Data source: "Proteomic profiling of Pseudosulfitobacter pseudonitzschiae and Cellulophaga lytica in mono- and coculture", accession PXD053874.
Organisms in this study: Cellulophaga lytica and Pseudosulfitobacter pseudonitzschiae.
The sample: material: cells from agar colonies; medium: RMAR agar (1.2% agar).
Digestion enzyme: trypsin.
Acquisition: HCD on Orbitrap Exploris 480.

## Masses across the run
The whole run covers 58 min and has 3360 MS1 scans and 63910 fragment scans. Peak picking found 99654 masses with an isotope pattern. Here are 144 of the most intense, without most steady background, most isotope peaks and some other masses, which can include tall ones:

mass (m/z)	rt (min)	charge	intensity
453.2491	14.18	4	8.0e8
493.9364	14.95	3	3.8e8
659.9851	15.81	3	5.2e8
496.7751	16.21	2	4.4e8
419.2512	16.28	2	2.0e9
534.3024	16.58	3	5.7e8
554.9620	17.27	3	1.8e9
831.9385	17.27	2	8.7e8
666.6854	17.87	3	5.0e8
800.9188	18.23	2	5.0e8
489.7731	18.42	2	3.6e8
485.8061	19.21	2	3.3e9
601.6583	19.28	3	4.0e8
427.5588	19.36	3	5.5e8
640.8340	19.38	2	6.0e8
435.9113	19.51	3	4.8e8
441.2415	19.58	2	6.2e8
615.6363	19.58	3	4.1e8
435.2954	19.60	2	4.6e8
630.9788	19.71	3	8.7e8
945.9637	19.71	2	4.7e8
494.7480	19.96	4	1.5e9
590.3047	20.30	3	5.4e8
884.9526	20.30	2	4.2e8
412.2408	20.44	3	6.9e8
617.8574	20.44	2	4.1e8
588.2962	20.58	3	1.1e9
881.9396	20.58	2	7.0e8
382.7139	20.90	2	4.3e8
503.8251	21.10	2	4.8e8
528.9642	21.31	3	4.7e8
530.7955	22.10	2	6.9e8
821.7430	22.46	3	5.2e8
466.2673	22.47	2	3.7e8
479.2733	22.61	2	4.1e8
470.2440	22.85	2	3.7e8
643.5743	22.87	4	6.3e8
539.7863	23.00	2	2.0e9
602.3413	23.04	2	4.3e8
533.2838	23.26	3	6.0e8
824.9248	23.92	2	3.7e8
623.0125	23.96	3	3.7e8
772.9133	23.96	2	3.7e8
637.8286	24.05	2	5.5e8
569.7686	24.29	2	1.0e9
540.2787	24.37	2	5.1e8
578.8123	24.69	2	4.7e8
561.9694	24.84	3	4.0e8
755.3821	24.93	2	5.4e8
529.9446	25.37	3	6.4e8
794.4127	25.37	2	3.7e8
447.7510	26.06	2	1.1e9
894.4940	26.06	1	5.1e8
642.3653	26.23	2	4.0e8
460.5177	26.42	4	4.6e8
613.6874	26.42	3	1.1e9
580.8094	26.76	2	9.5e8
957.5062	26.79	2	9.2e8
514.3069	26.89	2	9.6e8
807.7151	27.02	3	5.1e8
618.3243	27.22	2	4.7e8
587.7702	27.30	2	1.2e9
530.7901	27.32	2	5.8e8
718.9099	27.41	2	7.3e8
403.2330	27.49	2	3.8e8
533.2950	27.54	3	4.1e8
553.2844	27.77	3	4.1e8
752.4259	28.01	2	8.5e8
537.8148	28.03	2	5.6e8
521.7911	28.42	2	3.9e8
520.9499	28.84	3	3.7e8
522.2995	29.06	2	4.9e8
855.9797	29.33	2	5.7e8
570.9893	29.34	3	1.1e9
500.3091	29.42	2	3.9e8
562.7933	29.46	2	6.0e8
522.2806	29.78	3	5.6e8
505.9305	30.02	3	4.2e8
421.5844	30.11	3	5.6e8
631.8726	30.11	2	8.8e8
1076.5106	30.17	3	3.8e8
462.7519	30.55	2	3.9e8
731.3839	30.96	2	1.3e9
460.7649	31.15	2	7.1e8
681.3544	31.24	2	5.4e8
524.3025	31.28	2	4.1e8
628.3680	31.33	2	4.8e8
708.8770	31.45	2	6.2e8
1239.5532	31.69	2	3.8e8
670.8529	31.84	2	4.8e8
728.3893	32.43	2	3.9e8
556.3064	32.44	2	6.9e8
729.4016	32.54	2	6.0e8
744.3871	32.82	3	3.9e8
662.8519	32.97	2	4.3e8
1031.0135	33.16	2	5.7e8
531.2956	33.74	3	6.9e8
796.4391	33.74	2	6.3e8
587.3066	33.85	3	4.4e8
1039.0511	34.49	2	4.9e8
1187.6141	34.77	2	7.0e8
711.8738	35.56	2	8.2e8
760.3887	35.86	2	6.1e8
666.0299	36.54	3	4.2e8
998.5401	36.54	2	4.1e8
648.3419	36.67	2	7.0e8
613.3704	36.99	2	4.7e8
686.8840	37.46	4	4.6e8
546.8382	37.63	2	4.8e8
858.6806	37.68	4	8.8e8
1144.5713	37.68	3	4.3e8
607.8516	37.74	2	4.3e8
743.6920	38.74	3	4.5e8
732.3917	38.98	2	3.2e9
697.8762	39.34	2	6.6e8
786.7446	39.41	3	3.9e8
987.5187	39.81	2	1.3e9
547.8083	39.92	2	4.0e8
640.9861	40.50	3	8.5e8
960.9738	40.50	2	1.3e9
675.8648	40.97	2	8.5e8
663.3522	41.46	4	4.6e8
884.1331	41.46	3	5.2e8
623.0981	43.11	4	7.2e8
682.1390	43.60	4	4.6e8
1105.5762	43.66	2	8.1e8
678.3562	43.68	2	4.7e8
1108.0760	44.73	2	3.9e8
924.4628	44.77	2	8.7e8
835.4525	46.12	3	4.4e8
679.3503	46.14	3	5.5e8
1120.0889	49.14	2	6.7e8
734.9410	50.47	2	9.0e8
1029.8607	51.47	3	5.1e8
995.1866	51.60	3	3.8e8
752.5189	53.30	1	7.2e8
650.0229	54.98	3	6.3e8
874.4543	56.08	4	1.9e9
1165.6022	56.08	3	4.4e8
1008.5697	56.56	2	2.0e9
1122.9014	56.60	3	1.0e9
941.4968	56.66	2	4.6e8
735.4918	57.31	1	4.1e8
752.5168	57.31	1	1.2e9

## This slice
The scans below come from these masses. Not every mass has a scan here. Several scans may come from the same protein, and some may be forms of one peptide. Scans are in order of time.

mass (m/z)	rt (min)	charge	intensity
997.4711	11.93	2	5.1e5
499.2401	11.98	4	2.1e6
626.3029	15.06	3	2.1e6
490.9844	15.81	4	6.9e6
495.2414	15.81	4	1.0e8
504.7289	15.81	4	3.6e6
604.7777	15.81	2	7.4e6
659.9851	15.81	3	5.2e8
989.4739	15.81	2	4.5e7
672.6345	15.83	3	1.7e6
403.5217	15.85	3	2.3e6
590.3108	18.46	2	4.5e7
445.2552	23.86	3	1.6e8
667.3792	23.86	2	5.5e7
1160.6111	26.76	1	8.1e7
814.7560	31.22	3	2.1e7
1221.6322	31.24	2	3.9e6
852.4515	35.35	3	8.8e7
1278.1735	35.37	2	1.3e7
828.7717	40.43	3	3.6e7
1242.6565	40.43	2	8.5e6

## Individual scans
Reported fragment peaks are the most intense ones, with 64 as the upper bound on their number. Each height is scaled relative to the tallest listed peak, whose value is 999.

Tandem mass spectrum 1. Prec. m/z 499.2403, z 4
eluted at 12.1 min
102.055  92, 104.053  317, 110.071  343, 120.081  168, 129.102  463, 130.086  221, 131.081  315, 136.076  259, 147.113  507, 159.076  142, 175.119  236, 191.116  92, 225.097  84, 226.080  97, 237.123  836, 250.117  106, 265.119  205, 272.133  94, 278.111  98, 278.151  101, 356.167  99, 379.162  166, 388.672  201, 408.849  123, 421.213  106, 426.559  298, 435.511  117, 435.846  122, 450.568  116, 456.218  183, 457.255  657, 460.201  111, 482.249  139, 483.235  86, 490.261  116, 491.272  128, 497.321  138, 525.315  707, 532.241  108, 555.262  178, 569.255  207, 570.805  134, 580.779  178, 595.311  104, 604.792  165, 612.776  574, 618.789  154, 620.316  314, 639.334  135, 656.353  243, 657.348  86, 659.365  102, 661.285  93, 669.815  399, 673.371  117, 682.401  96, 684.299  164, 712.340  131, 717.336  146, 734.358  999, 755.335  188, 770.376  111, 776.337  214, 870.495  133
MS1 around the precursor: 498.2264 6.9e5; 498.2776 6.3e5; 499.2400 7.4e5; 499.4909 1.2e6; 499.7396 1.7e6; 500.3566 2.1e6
Peptide: TRPVAMNPVDHPM(+15.99)GGGEGR
Match probability: 90%
Source protein: Large ribosomal subunit protein uL2 (rplB, F0REZ5)
Ion assignments:
imm. E 102.06
imm. M 104.05
imm. H 110.07
y1 175.12
y8^2 388.67
y12^3 408.85
prec-CH4SO^4 483.24
a5 497.32
b5 525.32
y12-CH4SO^2 580.78
y12^2 612.78
b6-NH3 639.33
b6 656.35
y8-CH4SO 712.34
y8 776.34
Looks chimeric with: TYNYPQGR [z=2] - b2 265.12, b3 379.16, y4 457.26, y5 620.32, y6 734.36

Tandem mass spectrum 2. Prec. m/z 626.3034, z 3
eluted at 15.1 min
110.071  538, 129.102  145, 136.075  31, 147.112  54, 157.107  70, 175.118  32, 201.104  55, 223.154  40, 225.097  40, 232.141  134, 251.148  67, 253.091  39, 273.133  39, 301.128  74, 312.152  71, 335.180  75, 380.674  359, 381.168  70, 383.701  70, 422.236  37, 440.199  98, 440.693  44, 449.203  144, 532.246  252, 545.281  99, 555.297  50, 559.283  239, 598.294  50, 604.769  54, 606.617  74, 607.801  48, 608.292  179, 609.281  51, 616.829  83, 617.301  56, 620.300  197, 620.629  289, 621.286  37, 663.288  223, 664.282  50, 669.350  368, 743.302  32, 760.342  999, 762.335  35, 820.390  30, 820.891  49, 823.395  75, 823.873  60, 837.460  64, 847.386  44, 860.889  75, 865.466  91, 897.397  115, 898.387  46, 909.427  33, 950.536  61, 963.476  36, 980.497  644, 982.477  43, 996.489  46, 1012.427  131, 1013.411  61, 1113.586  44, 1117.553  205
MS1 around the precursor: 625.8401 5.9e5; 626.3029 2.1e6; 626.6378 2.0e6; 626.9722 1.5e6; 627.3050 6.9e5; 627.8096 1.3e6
Peptide: RPVAMNPVDHPMGGGEGR
Match probability: 99%
Source protein: Large ribosomal subunit protein uL2 (rplB, F0REZ5)
Ion assignments:
imm. H 110.07
y1-H2O 157.11
y1 175.12
internal DH-CO 225.10
y2 232.14
internal DH 253.09
internal PVD 312.15
b6^2 335.18
y8^2 380.67
b7^2 383.70
y9-H2O^2 440.20
y9-NH3^2 440.69
y9^2 449.20
y6 532.25
b5 555.30
b10^2 559.28
y12^2 604.77
b11^2 607.80
prec-H2O^3 620.30
prec-NH3^3 620.63
y7 663.29
b6 669.35
y8-NH3 743.30
y8 760.34
b16^2 823.40
y17^2 860.89
b8 865.47
y9 897.40
b9-NH3 963.48
b9 980.50
y10 1012.43
b10 1117.55

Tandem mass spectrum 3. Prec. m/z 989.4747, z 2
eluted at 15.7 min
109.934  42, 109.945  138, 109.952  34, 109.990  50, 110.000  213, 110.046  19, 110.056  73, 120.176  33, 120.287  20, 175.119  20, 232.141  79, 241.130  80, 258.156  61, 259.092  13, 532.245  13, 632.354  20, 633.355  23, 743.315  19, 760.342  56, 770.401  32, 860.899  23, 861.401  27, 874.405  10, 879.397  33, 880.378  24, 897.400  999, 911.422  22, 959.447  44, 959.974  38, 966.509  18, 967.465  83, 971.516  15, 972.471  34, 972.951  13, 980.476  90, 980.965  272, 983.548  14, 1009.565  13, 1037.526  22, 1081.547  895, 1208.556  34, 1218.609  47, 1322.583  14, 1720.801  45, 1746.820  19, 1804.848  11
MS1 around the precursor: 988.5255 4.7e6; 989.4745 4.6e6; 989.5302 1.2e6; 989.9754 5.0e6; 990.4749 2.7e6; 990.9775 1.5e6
Relative to scan 2, the neutral mass is about 101.05 Da heavier. The peaks in common include scan 2's y1, y2, y6, y8, y9 and y17^2. Shifted by that mass: that scan's b6 to 770.40 (b7 here), b8 to 966.51 (b9 here), b9 to 1081.55 (b10 here), b10 to 1218.61 (b11 here).
Peptide: TRPVAMNPVDHPMGGGEGR
Match probability: 99%
Source protein: Large ribosomal subunit protein uL2 (rplB, F0REZ5)
Ion assignments:
y1 175.12
y2 232.14
b2-NH3 241.13
b2 258.16
y6 532.25
y8-NH3 743.32
y8 760.34
b7 770.40
y17^2 860.90
y17^2 M+1 861.40
y9-H2O 879.40
y9-NH3 880.38
y9 897.40
b9 966.51
prec-H2O^2 980.48
prec-NH3^2 980.97
b10 1081.55
y12 1208.56
b11 1218.61
y13 1322.58
y17 1720.80
b17 1746.82

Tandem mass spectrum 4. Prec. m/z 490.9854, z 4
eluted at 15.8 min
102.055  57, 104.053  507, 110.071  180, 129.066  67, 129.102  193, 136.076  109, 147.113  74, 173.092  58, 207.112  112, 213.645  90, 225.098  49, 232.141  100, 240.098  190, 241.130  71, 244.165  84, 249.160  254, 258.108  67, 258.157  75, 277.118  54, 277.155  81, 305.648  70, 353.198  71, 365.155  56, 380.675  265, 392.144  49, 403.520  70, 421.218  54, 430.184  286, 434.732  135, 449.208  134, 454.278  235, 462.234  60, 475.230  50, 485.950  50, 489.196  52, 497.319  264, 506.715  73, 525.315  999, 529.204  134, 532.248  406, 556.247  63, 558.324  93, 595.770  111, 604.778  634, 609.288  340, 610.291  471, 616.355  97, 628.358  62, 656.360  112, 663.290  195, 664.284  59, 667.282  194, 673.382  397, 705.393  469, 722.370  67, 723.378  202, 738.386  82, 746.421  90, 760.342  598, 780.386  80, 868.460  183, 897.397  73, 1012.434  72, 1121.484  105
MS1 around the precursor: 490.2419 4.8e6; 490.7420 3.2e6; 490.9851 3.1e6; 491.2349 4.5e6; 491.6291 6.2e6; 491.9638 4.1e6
Against scan 3, this peptide measures about 17.02 Da lighter. Recurring here: that scan's b2, y2, y6, y8 and y9.
Peptide: TRPVAMN(-17.03)PVDHPMGGGEGR
Match probability: 90%
Source protein: Large ribosomal subunit protein uL2 (rplB, F0REZ5)
Ion assignments:
imm. E 102.06
imm. M 104.05
imm. H 110.07
y2 232.14
b2-NH3 241.13
b2 258.16
y8^2 380.68
y12^3 403.52
y9^2 449.21
b4 454.28
y5 475.23
a5 497.32
y10^2 506.72
b5 525.32
internal PMGGGE 529.20
y6 532.25
y11^2 556.25
y12-H2O^2 595.77
y12^2 604.78
a6 628.36
b6 656.36
y7 663.29
y8 760.34
y9 897.40
y10 1012.43

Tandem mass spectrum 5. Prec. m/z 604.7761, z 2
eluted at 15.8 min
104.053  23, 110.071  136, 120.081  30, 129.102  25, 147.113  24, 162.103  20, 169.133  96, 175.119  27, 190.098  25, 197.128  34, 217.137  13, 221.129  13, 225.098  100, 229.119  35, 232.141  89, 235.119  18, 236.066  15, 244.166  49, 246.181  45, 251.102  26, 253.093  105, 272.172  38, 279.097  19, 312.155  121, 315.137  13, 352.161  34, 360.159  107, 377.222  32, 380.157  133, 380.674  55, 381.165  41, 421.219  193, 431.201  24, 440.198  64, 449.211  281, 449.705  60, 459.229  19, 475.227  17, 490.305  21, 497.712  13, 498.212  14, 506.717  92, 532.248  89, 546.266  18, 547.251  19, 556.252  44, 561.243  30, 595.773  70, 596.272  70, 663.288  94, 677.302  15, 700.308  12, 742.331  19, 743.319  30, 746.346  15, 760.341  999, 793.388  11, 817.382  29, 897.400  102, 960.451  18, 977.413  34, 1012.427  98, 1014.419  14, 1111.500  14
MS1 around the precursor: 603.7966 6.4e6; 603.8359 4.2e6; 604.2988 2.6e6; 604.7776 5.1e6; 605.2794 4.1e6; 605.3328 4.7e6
Against scan 2, this peptide measures about 668.35 Da lighter. Recurring here: that scan's y1, y2, y6, y7, y8, y8^2, y9 and y10. Shifted by that mass: that scan's b9 to 312.16 (b3 here), b10 to 449.21 (b4 here).
Peptide: PVDHPMGGGEGR
Match probability: 90%
Source protein: Large ribosomal subunit protein uL2 (rplB, F0REZ5)
Ion assignments:
imm. M 104.05
imm. H 110.07
a2 169.13
y1 175.12
b2 197.13
internal DH-CO 225.10
y2 232.14
internal HP 235.12
internal DH 253.09
b3 312.16
internal VDH 352.16
y8^2 380.67
a4 421.22
b4-H2O 431.20
y9-H2O^2 440.20
b4 449.21
y5 475.23
y10-H2O^2 497.71
y10-H2O^2 M+1 498.21
y10^2 506.72
y6 532.25
b5 546.27
y11-H2O^2 547.25
y11^2 556.25
prec-H2O^2 595.77
prec-H2O^2 M+1 596.27
y7 663.29
b6 677.30
y8-H2O 742.33
y8-NH3 743.32
y8 760.34
y9 897.40
b10 977.41
y10 1012.43
y11 1111.50

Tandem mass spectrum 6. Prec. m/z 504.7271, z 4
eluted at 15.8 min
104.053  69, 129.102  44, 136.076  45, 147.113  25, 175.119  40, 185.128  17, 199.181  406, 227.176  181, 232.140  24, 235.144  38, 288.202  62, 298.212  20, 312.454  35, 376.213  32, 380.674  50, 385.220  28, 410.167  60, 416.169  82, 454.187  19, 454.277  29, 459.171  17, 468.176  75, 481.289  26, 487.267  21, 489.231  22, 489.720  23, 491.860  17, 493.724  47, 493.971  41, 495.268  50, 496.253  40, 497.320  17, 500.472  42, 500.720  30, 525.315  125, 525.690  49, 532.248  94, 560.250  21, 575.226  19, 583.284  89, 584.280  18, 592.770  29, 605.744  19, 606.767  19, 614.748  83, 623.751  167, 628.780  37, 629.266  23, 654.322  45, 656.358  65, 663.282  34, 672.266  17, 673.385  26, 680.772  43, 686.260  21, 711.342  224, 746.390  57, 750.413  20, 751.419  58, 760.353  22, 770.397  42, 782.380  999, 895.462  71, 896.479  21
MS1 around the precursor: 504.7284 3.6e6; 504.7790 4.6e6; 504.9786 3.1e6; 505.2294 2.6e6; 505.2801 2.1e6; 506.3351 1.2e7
Against scan 3, this peptide measures about 37.94 Da heavier. Recurring here: scan 3's b7, y1, y2 and y6.
Peptide: TRPVAMNPVDHPMGGGEGR + a calcium ion in place of two protons (+37.947 Da) (site open)
Match probability: 90%
Source protein: Large ribosomal subunit protein uL2 (rplB, F0REZ5)
Ion assignments:
imm. M 104.05
y1 175.12
y2 232.14
y8^2 380.67
y12^3 416.17
y13^3 454.19
b4 454.28
a5 497.32
prec-NH3^4 500.47
prec-NH3^4 M+1 500.72
b5 525.32
y10^2 525.69
y6 532.25
b10^2 560.25
y11^2 575.23
y12-H2O^2 614.75
y12^2 623.75
b11^2 628.78
b6 656.36
y7 663.28
y13-NH3^2 672.27
y13^2 680.77
b7 770.40

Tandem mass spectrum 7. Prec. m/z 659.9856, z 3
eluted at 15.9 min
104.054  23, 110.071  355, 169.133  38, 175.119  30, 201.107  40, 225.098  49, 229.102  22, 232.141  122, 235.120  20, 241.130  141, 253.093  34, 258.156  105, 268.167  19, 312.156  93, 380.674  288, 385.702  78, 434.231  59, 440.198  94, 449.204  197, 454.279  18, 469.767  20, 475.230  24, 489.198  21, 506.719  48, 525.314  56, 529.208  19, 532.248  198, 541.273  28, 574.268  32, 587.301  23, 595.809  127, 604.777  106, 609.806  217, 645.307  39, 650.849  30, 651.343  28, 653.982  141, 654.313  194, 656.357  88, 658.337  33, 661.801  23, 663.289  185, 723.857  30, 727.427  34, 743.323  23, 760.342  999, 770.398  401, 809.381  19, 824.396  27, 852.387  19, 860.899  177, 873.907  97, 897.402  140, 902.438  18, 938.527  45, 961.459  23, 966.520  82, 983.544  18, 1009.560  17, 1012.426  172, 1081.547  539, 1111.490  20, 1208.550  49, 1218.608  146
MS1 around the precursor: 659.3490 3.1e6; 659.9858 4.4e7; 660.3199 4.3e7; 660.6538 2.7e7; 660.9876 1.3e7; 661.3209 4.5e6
The same neutral mass as scan 3, at another charge and at about the same time. Recurring here: that scan's b11, y1, y2, y6, y8, y9, y12 and y17^2.
Peptide: TRPVAMNPVDHPMGGGEGR
Match probability: 99%
Source protein: Large ribosomal subunit protein uL2 (rplB, F0REZ5)
Ion assignments:
imm. M 104.05
imm. H 110.07
y1 175.12
internal PM-CO 201.11
internal DH-CO 225.10
internal PM 229.10
y2 232.14
internal HP 235.12
b2-NH3 241.13
internal DH 253.09
b2 258.16
internal PVA 268.17
internal PVD 312.16
y8^2 380.67
b7^2 385.70
b8^2 434.23
y9-H2O^2 440.20
y9^2 449.20
b4 454.28
y5 475.23
y10^2 506.72
b5 525.31
internal PMGGGE 529.21
y6 532.25
b10^2 541.27
y17^3 574.27
y12^2 604.78
b11^2 609.81
prec-H2O^3 653.98
prec-NH3^3 654.31
b6 656.36
b12^2 658.34
y13^2 661.80
y7 663.29
b13^2 723.86
y8-NH3 743.32
y8 760.34
b7 770.40
b16^2 809.38
y17-NH3^2 852.39
y17^2 860.90
b17^2 873.91
y9 897.40
a9 938.53
b9 966.52
y10 1012.43
b10 1081.55
y11 1111.49
y12 1208.55
b11 1218.61

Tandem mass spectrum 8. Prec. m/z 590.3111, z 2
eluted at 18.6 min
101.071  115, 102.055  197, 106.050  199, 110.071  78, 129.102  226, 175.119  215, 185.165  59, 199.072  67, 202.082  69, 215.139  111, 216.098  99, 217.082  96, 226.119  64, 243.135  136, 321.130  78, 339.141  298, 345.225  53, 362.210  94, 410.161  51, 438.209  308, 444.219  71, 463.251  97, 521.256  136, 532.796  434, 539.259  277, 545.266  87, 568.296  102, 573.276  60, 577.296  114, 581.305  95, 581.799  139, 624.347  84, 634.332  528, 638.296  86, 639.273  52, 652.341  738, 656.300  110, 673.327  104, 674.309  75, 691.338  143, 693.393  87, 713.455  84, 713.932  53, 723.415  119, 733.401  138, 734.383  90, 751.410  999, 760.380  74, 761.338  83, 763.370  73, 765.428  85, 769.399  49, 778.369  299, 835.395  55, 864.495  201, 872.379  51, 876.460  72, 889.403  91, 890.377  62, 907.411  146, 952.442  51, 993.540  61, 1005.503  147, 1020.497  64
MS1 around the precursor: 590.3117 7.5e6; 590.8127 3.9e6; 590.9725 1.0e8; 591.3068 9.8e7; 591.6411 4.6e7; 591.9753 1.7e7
Peptide: DTNRYILER
Match probability: 80%
Alternative assignments: something else (confidence 20%)
Source protein: Large ribosomal subunit protein uL2 (rplB, F0REZ5), if the peptide is right
Ion assignments:
imm. E 102.06
y1 175.12
b2-H2O 199.07
b2 217.08
y8^2 532.80
prec-H2O^2 581.31
prec-NH3^2 581.80
y5 693.39
b6 763.37
b7 876.46
b8 1005.50
Looks chimeric with: SNHVTLVLESNNKTQS [z=3] - y1 106.05, b2 202.08, b3 339.14, b4 438.21, y4 463.25, b5 539.26, y5 577.30, b6 652.34, y6 691.34, b7 751.41, y7 778.37, b8 864.50, y8 907.41, b9 993.54, y9 1020.50

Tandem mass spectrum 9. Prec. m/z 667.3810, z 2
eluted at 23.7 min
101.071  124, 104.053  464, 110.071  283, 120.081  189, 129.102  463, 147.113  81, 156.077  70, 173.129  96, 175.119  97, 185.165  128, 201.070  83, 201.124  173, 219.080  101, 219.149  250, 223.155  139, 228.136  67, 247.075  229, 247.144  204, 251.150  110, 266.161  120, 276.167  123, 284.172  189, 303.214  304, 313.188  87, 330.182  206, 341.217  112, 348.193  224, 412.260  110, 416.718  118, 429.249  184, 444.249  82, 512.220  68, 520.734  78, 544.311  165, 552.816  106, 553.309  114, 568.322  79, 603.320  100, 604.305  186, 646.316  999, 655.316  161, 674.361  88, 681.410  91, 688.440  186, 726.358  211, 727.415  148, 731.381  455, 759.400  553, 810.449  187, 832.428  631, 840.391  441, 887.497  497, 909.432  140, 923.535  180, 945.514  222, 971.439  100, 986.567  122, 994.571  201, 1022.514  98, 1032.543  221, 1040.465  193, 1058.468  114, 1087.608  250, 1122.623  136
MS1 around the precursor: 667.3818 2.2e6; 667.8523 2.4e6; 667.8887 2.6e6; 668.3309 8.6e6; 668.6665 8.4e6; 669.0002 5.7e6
Peptide: FVTVKLPSGETR
Match probability: 99%
Source protein: Large ribosomal subunit protein uL2 (rplB, F0REZ5)
Ion assignments:
imm. F 120.08
y1 175.12
a2 219.15
b2 247.14
y2 276.17
b3-H2O 330.18
b3 348.19
b4-H2O 429.25
y8^2 444.25
y10^2 544.31
y6 646.32
b6 688.44
y7 759.40
y8 887.50
y9 986.57
y10 1087.61
Looks chimeric with: HIQFEANMSLTGANADKR [z=3] - b2 251.15, y2 303.21, y5 603.32, b5 655.32, y6 674.36, b6 726.36, y7 731.38, y8 832.43, y9 945.51, b8 971.44, y10 1032.54, b9 1058.47

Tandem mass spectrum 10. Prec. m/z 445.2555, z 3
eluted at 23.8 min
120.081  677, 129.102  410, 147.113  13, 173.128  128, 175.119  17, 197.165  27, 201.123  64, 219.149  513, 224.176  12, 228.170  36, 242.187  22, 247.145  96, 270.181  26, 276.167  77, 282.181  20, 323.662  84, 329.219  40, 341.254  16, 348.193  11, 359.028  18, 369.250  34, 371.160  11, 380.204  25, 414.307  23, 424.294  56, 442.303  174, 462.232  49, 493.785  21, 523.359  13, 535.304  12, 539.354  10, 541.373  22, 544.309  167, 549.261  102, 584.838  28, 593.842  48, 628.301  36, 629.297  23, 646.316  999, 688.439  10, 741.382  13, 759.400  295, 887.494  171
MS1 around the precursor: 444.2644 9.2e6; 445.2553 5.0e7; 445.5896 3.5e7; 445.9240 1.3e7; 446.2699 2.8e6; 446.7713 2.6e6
Same neutral mass as scan 9, in a different charge state and at about the same time. The peaks in common include scan 9's b3, b6, y1, y2, y6, y7, y8 and y10^2.
Peptide: FVTVKLPSGETR
Match probability: 99%
Source protein: Large ribosomal subunit protein uL2 (rplB, F0REZ5)
Ion assignments:
imm. F 120.08
internal VT-CO 173.13
y1 175.12
internal VT 201.12
a2 219.15
internal VK 228.17
internal KL 242.19
b2 247.15
y2 276.17
y6^2 323.66
internal TVK 329.22
internal VKL 341.25
b3 348.19
internal PSGE 371.16
y7^2 380.20
internal TVKL 442.30
y4 462.23
y9^2 493.79
y10-H2O^2 535.30
y10^2 544.31
y5 549.26
y11-H2O^2 584.84
y11^2 593.84
y6-H2O 628.30
y6 646.32
b6 688.44
y7-H2O 741.38
y7 759.40
y8 887.49

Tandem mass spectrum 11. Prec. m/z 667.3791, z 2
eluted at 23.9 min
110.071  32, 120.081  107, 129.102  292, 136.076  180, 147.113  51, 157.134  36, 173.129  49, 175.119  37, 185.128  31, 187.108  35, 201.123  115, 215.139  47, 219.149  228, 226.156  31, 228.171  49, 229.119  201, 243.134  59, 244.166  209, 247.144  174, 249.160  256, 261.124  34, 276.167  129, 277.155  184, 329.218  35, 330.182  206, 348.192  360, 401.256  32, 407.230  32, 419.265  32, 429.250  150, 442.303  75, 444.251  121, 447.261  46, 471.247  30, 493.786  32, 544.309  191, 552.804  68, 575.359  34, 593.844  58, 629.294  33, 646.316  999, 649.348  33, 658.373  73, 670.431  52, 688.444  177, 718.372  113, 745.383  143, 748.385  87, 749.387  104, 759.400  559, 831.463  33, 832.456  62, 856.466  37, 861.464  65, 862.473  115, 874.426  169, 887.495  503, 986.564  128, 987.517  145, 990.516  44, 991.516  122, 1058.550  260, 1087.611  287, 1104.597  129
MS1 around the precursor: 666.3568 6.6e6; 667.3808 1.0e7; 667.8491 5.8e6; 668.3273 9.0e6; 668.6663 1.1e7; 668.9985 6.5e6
Same neutral mass as scan 10, in a different charge state and at about the same time. The peaks in common include that scan's y1, y2, y6, y7, y8, y9^2, y10^2 and y11^2.
Peptide: FVTVKLPSGETR
Match probability: 99%
Source protein: Large ribosomal subunit protein uL2 (rplB, F0REZ5)
Ion assignments:
imm. F 120.08
internal VT-CO 173.13
y1 175.12
internal VT 201.12
a2 219.15
internal VK 228.17
b2 247.14
y2 276.17
internal TVK 329.22
b3-H2O 330.18
b3 348.19
a4 419.27
b4-H2O 429.25
internal TVKL 442.30
y8^2 444.25
b4 447.26
y9^2 493.79
y10^2 544.31
b5 575.36
y11^2 593.84
y6-NH3 629.29
y6 646.32
prec-H2O^2 658.37
b6-H2O 670.43
b6 688.44
y7 759.40
y8 887.50
y9 986.56
y10 1087.61

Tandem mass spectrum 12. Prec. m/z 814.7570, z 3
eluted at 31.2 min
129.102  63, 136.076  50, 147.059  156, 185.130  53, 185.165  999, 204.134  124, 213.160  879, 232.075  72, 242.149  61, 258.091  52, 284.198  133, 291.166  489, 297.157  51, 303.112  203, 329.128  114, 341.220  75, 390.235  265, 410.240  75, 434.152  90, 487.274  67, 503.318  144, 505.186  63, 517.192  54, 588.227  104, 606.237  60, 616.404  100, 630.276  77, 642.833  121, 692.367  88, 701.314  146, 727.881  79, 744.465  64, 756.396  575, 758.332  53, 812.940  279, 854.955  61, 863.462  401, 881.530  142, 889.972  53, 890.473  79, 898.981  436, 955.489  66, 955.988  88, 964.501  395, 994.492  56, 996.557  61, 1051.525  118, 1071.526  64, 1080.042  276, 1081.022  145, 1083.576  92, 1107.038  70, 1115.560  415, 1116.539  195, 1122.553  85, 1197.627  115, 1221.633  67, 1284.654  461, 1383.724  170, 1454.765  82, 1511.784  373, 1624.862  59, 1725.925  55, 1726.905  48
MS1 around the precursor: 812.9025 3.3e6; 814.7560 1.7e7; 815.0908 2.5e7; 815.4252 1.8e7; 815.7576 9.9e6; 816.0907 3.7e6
Peptide: VLAGC[+71.0371]MATIGAVSNSDHQLLVSGK
Match probability: 90%
Source protein: Large ribosomal subunit protein uL2 (rplB, F0REZ5)
Ion assignments:
y1-H2O 129.10
internal LA 185.13
a2 185.17
y2 204.13
b2 213.16
internal GC[+71.0371] 232.08
internal QL 242.15
b3 284.20
y3 291.17
internal AGC[+71.0371] 303.11
b4 341.22
y4 390.24
internal AGC[+71.0371]M 434.15
y5 503.32
y6 616.40
y12^2 642.83
y13^2 692.37
y14^2 727.88
y7 744.47
y15^2 756.40
y16^2 812.94
y17-NH3^2 854.96
y17^2 863.46
y8 881.53
y18-H2O^2 889.97
y18-NH3^2 890.47
y18^2 898.98
y19-H2O^2 955.49
y19-NH3^2 955.99
y19^2 964.50
y9 996.56
y20^2 1051.53
y21-NH3^2 1071.53
y21^2 1080.04
y10 1083.58
y22-NH3^2 1107.04
y22^2 1115.56
y11 1197.63
prec^2 1221.63
y12 1284.65
y13 1383.72
y14 1454.77
y15 1511.78
y16 1624.86
y17 1725.93

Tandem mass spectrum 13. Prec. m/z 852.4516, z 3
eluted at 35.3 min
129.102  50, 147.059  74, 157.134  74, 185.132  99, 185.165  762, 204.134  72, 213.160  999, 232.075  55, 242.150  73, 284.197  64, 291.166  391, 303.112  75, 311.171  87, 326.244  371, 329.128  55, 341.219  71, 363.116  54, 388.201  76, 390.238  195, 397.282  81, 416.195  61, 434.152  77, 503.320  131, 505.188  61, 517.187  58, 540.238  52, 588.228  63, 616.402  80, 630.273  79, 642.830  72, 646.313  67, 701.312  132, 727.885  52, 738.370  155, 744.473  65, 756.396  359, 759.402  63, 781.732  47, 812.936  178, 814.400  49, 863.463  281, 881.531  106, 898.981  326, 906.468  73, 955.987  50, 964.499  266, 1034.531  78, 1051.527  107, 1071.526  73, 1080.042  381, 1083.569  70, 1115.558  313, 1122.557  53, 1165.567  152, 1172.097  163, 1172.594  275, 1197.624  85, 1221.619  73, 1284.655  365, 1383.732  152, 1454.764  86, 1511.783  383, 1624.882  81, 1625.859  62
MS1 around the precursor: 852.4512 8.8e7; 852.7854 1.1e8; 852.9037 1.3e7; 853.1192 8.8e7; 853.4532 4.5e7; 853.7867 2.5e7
Compared with scan 12, the neutral mass is about 113.08 Da heavier. The peaks in common include that scan's y16, y16^2, y17^2, y18^2, y19^2, y20^2, y21^2 and y22^2. Moved by the same mass: scan 12's b2 to 326.24 (b3 here), b3 to 397.28 (b4 here).
Peptide: LVLAGC[+71.0371]MATIGAVSNSDHQLLVSGK
Match probability: 90%
Source protein: Large ribosomal subunit protein uL2 (rplB, F0REZ5)
Ion assignments:
y1-H2O 129.10
a2 185.17
y2 204.13
b2 213.16
internal GC[+71.0371] 232.08
internal QL 242.15
internal VLA 284.20
y3 291.17
internal AGC[+71.0371] 303.11
b3 326.24
internal VLAG 341.22
internal GC[+71.0371]M 363.12
y4 390.24
b4 397.28
internal LAGC[+71.0371] 416.20
internal AGC[+71.0371]M 434.15
y5 503.32
y6 616.40
y12^2 642.83
y14^2 727.89
y7 744.47
y15^2 756.40
b7 759.40
y23^3 781.73
y16^2 812.94
y17^2 863.46
y8 881.53
y18^2 898.98
y19-NH3^2 955.99
y19^2 964.50
y20^2 1051.53
y21-NH3^2 1071.53
y21^2 1080.04
y10 1083.57
y22^2 1115.56
y23^2 1172.10
y23^2 M+1 1172.59
y11 1197.62
y24^2 1221.62
y12 1284.66
y13 1383.73
y14 1454.76
y15 1511.78
y16 1624.88
Looks chimeric with: NDPNVMQFINAANEK [z=2] - y6 646.31, y8 906.47, y9 1034.53, y10 1165.57

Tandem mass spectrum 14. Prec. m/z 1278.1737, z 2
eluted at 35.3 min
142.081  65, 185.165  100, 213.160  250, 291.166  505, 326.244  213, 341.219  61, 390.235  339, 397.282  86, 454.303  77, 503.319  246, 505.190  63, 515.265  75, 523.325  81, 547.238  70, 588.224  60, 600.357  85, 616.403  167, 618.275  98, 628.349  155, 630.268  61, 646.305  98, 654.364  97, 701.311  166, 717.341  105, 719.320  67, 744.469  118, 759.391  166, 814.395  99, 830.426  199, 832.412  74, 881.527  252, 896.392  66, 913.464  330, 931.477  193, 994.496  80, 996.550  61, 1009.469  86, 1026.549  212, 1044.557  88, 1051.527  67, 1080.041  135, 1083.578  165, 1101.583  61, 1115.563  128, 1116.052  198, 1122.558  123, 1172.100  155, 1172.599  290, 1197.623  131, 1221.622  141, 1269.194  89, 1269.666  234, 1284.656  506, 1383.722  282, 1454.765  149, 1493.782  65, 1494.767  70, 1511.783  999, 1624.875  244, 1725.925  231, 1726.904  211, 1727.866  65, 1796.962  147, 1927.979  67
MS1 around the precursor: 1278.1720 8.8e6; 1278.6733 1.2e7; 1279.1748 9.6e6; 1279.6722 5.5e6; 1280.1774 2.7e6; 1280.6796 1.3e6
Same neutral mass as scan 13, at another charge and at about the same time. Recurring here: scan 13's y14, y15, y16, y20^2, y21^2, y22^2, y23^2 and y24^2.
Peptide: LVLAGC[+71.0371]MATIGAVSNSDHQLLVSGK
Match probability: 90%
Source protein: Large ribosomal subunit protein uL2 (rplB, F0REZ5)
Ion assignments:
a2 185.17
b2 213.16
y3 291.17
b3 326.24
internal VLAG 341.22
y4 390.24
b4 397.28
b5 454.30
y5 503.32
a6 600.36
y6 616.40
b6 628.35
y7 744.47
b7 759.39
b8 830.43
y8 881.53
b9-H2O 913.46
b9 931.48
y9 996.55
b10-H2O 1026.55
b10 1044.56
y20^2 1051.53
y21^2 1080.04
y10 1083.58
b11 1101.58
y22^2 1115.56
y23^2 1172.10
y23^2 M+1 1172.60
y11 1197.62
y24^2 1221.62
prec-NH3^2 1269.67
y12 1284.66
y13 1383.72
y14 1454.77
y15-H2O 1493.78
y15-NH3 1494.77
y15 1511.78
y16 1624.88
y17 1725.93
y18 1796.96
y19 1927.98

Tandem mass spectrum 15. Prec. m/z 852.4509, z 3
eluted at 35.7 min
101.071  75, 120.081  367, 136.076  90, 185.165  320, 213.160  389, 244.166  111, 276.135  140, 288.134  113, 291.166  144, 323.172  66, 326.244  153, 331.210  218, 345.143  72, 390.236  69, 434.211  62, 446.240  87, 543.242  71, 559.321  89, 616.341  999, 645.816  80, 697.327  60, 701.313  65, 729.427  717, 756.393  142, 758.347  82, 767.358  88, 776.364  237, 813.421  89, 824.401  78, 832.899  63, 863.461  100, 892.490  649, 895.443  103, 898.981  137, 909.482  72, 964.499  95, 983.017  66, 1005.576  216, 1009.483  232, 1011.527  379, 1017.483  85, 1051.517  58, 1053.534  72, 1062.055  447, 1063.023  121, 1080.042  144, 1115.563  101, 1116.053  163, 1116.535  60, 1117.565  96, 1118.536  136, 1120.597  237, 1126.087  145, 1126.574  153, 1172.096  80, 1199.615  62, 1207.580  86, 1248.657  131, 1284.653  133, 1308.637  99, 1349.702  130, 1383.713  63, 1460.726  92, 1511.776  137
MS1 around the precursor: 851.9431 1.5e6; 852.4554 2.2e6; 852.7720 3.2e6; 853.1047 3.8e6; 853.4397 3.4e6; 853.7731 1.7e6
Same neutral mass as scan 14, at another charge and at about the same time. Shared peaks include scan 14's y4, y12, y13, y15, y20^2, y21^2, y22^2 and y23^2.
Peptide: LVLAGC[+71.0371]MATIGAVSNSDHQLLVSGK
Match probability: 90%
Source protein: Large ribosomal subunit protein uL2 (rplB, F0REZ5)
Ion assignments:
imm. Q 101.07
a2 185.17
b2 213.16
y3 291.17
b3 326.24
y4 390.24
y15^2 756.39
y17^2 863.46
y18^2 898.98
y19^2 964.50
y20^2 1051.52
y21^2 1080.04
y22^2 1115.56
y23^2 1172.10
y12 1284.65
y13 1383.71
y15 1511.78
Looks chimeric with: ASFQTGFRNPTTQDLYIGLDVGR [z=3] - y3 331.21, y5 559.32, y6 616.34, y7 729.43, y8 892.49, b8 895.44, y9 1005.58, b9 1009.48, y10 1120.60, b11 1207.58, y11 1248.66, b12 1308.64, y12 1349.70

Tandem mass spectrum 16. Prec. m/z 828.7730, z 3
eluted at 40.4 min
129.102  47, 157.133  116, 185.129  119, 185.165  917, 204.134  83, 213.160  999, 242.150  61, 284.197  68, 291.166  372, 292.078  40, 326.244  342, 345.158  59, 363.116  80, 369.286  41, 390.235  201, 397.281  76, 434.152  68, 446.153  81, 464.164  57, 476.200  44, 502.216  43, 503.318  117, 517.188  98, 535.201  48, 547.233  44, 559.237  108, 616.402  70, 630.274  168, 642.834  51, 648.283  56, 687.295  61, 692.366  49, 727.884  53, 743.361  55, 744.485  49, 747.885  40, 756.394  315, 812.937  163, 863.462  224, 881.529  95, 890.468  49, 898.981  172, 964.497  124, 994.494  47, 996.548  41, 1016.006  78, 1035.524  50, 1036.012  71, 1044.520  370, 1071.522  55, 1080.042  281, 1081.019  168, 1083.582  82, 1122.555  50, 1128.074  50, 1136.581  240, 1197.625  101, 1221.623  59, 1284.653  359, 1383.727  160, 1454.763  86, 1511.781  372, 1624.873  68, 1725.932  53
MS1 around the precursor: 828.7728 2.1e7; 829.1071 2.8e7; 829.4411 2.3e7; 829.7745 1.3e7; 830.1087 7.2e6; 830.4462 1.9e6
Against scan 15, the neutral mass is about 71.03 Da lighter. Recurring here: scan 15's y4, y12, y13, y15, y15^2, y17^2, y18^2 and y19^2. Shifted by that mass, divided by the ion's charge: scan 15's y20^2 to 1016.01, y21^2 to 1044.52, y22^2 to 1080.04, y23^2 to 1136.58.
Peptide: LVLAGCMATIGAVSNSDHQLLVSGK
Match probability: 90%
Source protein: Large ribosomal subunit protein uL2 (rplB, F0REZ5)
Ion assignments:
y1-H2O 129.10
internal LA-CO 157.13
internal LA 185.13
a2 185.17
y2 204.13
b2 213.16
internal QL 242.15
internal VLA 284.20
y3 291.17
internal GCM 292.08
b3 326.24
internal LAGC 345.16
internal AGCM 363.12
a4 369.29
y4 390.24
b4 397.28
y5 503.32
y6 616.40
y12^2 642.83
y13^2 692.37
y14^2 727.88
y15-NH3^2 747.89
y15^2 756.39
y16^2 812.94
y17^2 863.46
y8 881.53
y18-NH3^2 890.47
y18^2 898.98
y19^2 964.50
y9 996.55
y20^2 1016.01
y21-NH3^2 1036.01
y21^2 1044.52
y22-NH3^2 1071.52
y22^2 1080.04
y10 1083.58
y23^2 1136.58
y11 1197.63
y12 1284.65
y13 1383.73
y14 1454.76
y15 1511.78
y16 1624.87

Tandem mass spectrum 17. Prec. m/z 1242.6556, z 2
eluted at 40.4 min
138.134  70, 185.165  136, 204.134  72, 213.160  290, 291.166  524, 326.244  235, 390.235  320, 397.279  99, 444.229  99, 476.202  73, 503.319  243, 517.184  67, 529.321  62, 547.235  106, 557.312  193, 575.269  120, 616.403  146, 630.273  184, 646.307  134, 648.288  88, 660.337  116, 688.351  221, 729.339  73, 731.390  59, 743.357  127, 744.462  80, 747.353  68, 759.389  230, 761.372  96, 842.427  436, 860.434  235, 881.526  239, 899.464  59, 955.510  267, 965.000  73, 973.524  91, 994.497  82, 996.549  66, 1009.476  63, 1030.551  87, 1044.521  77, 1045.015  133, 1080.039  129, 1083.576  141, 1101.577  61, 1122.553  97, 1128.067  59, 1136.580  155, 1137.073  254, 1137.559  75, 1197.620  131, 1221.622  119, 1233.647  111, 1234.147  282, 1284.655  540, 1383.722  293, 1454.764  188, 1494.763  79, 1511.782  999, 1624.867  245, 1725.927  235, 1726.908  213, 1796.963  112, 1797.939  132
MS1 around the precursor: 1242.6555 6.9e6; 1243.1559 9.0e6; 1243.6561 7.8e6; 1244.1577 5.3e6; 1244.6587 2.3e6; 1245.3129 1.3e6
The same neutral mass as scan 16, in a different charge state and at about the same time. Recurring here: scan 16's y12, y13, y14, y15, y16, y21^2, y22^2 and y23^2.
Peptide: LVLAGCMATIGAVSNSDHQLLVSGK
Match probability: 90%
Source protein: Large ribosomal subunit protein uL2 (rplB, F0REZ5)
Ion assignments:
a2 185.17
y2 204.13
b2 213.16
y3 291.17
b3 326.24
y4 390.24
b4 397.28
y5 503.32
b6 557.31
y6 616.40
b7 688.35
a8 731.39
y7 744.46
b8 759.39
b9-H2O 842.43
b9 860.43
y8 881.53
b10-H2O 955.51
b10 973.52
y9 996.55
b11 1030.55
y21^2 1044.52
y21^2 M+1 1045.02
y22^2 1080.04
y10 1083.58
b12 1101.58
y23-NH3^2 1128.07
y23^2 1136.58
y23^2 M+1 1137.07
y11 1197.62
prec-H2O^2 1233.65
prec-NH3^2 1234.15
y12 1284.66
y13 1383.72
y14 1454.76
y15-NH3 1494.76
y15 1511.78
y16 1624.87
y17 1725.93
y18 1796.96

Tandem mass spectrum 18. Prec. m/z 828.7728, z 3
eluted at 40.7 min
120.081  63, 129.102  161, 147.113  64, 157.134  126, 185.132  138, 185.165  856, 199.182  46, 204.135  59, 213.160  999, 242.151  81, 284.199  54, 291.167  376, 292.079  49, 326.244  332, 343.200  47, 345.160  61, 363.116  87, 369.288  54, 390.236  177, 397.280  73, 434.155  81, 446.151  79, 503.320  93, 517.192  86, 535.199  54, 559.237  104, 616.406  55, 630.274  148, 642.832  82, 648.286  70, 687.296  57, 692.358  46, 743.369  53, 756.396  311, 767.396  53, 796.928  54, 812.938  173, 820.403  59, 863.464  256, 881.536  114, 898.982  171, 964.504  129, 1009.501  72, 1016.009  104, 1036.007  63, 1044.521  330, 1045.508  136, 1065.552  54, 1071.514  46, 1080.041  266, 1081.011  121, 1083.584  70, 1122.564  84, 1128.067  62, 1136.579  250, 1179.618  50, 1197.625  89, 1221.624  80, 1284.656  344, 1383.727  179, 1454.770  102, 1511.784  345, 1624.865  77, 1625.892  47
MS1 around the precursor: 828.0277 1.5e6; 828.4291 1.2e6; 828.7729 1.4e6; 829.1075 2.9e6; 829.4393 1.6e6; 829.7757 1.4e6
The same neutral mass as scan 17, in a different charge state and at about the same time. Shared peaks include that scan's y12, y13, y14, y15, y16, y21^2, y22^2 and y23^2.
Peptide: LVLAGCMATIGAVSNSDHQLLVSGK
Match probability: 90%
Source protein: Large ribosomal subunit protein uL2 (rplB, F0REZ5)
Ion assignments:
y1-H2O 129.10
y1 147.11
a2 185.17
y2 204.14
b2 213.16
internal QL 242.15
internal VLA 284.20
y3 291.17
internal GCM 292.08
b3 326.24
internal ATIG 343.20
internal LAGC 345.16
internal AGCM 363.12
a4 369.29
y4 390.24
b4 397.28
y5 503.32
y6 616.41
y12^2 642.83
y15^2 756.40
y16^2 812.94
y17^2 863.46
y18^2 898.98
y19^2 964.50
y20^2 1016.01
y21-NH3^2 1036.01
y21^2 1044.52
y22-NH3^2 1071.51
y22^2 1080.04
y10 1083.58
y23-NH3^2 1128.07
y23^2 1136.58
y11-H2O 1179.62
y11 1197.63
y12 1284.66
y13 1383.73
y14 1454.77
y15 1511.78
y16 1624.87

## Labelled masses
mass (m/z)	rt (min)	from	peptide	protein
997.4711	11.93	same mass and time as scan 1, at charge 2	TRPVAMNPVDHPM(+15.99)GGGEGR	rplB
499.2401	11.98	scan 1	TRPVAMNPVDHPM(+15.99)GGGEGR	rplB
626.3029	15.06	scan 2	RPVAMNPVDHPMGGGEGR	rplB
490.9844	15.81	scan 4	TRPVAMN(-17.03)PVDHPMGGGEGR	rplB
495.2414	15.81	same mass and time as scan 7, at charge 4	TRPVAMNPVDHPMGGGEGR	rplB
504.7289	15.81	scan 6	TRPVAMNPVDHPMGGGEGR, carrying a calcium ion in place of two protons (+37.947 Da) at an undetermined site	rplB
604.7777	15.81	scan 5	PVDHPMGGGEGR	rplB
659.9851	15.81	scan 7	TRPVAMNPVDHPMGGGEGR	rplB
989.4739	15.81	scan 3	TRPVAMNPVDHPMGGGEGR	rplB
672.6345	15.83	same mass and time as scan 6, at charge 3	TRPVAMNPVDHPMGGGEGR, carrying a calcium ion in place of two protons (+37.947 Da) at an undetermined site	rplB
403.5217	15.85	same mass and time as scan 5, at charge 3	PVDHPMGGGEGR	rplB
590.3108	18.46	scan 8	DTNRYILER (uncertain)	rplB, if the peptide is right
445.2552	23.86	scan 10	FVTVKLPSGETR	rplB
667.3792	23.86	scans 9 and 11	FVTVKLPSGETR	rplB
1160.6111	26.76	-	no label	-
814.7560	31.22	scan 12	VLAGC[+71.0371]MATIGAVSNSDHQLLVSGK	rplB
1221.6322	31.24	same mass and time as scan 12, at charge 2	VLAGC[+71.0371]MATIGAVSNSDHQLLVSGK	rplB
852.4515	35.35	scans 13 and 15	LVLAGC[+71.0371]MATIGAVSNSDHQLLVSGK	rplB
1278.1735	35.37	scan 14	LVLAGC[+71.0371]MATIGAVSNSDHQLLVSGK	rplB
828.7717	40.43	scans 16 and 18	LVLAGCMATIGAVSNSDHQLLVSGK	rplB
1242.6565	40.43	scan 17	LVLAGCMATIGAVSNSDHQLLVSGK	rplB

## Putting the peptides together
- Scans 1, 2, 3, 4, 5, 6, 7, 9, 10, 11, 12, 13, 14, 15, 16, 17 and 18: 6 peptides of Large ribosomal subunit protein uL2 (rplB, F0REZ5). These scans cover residues 171-207 and 220-238 of its 274 residues. Scan 8 may belong here too.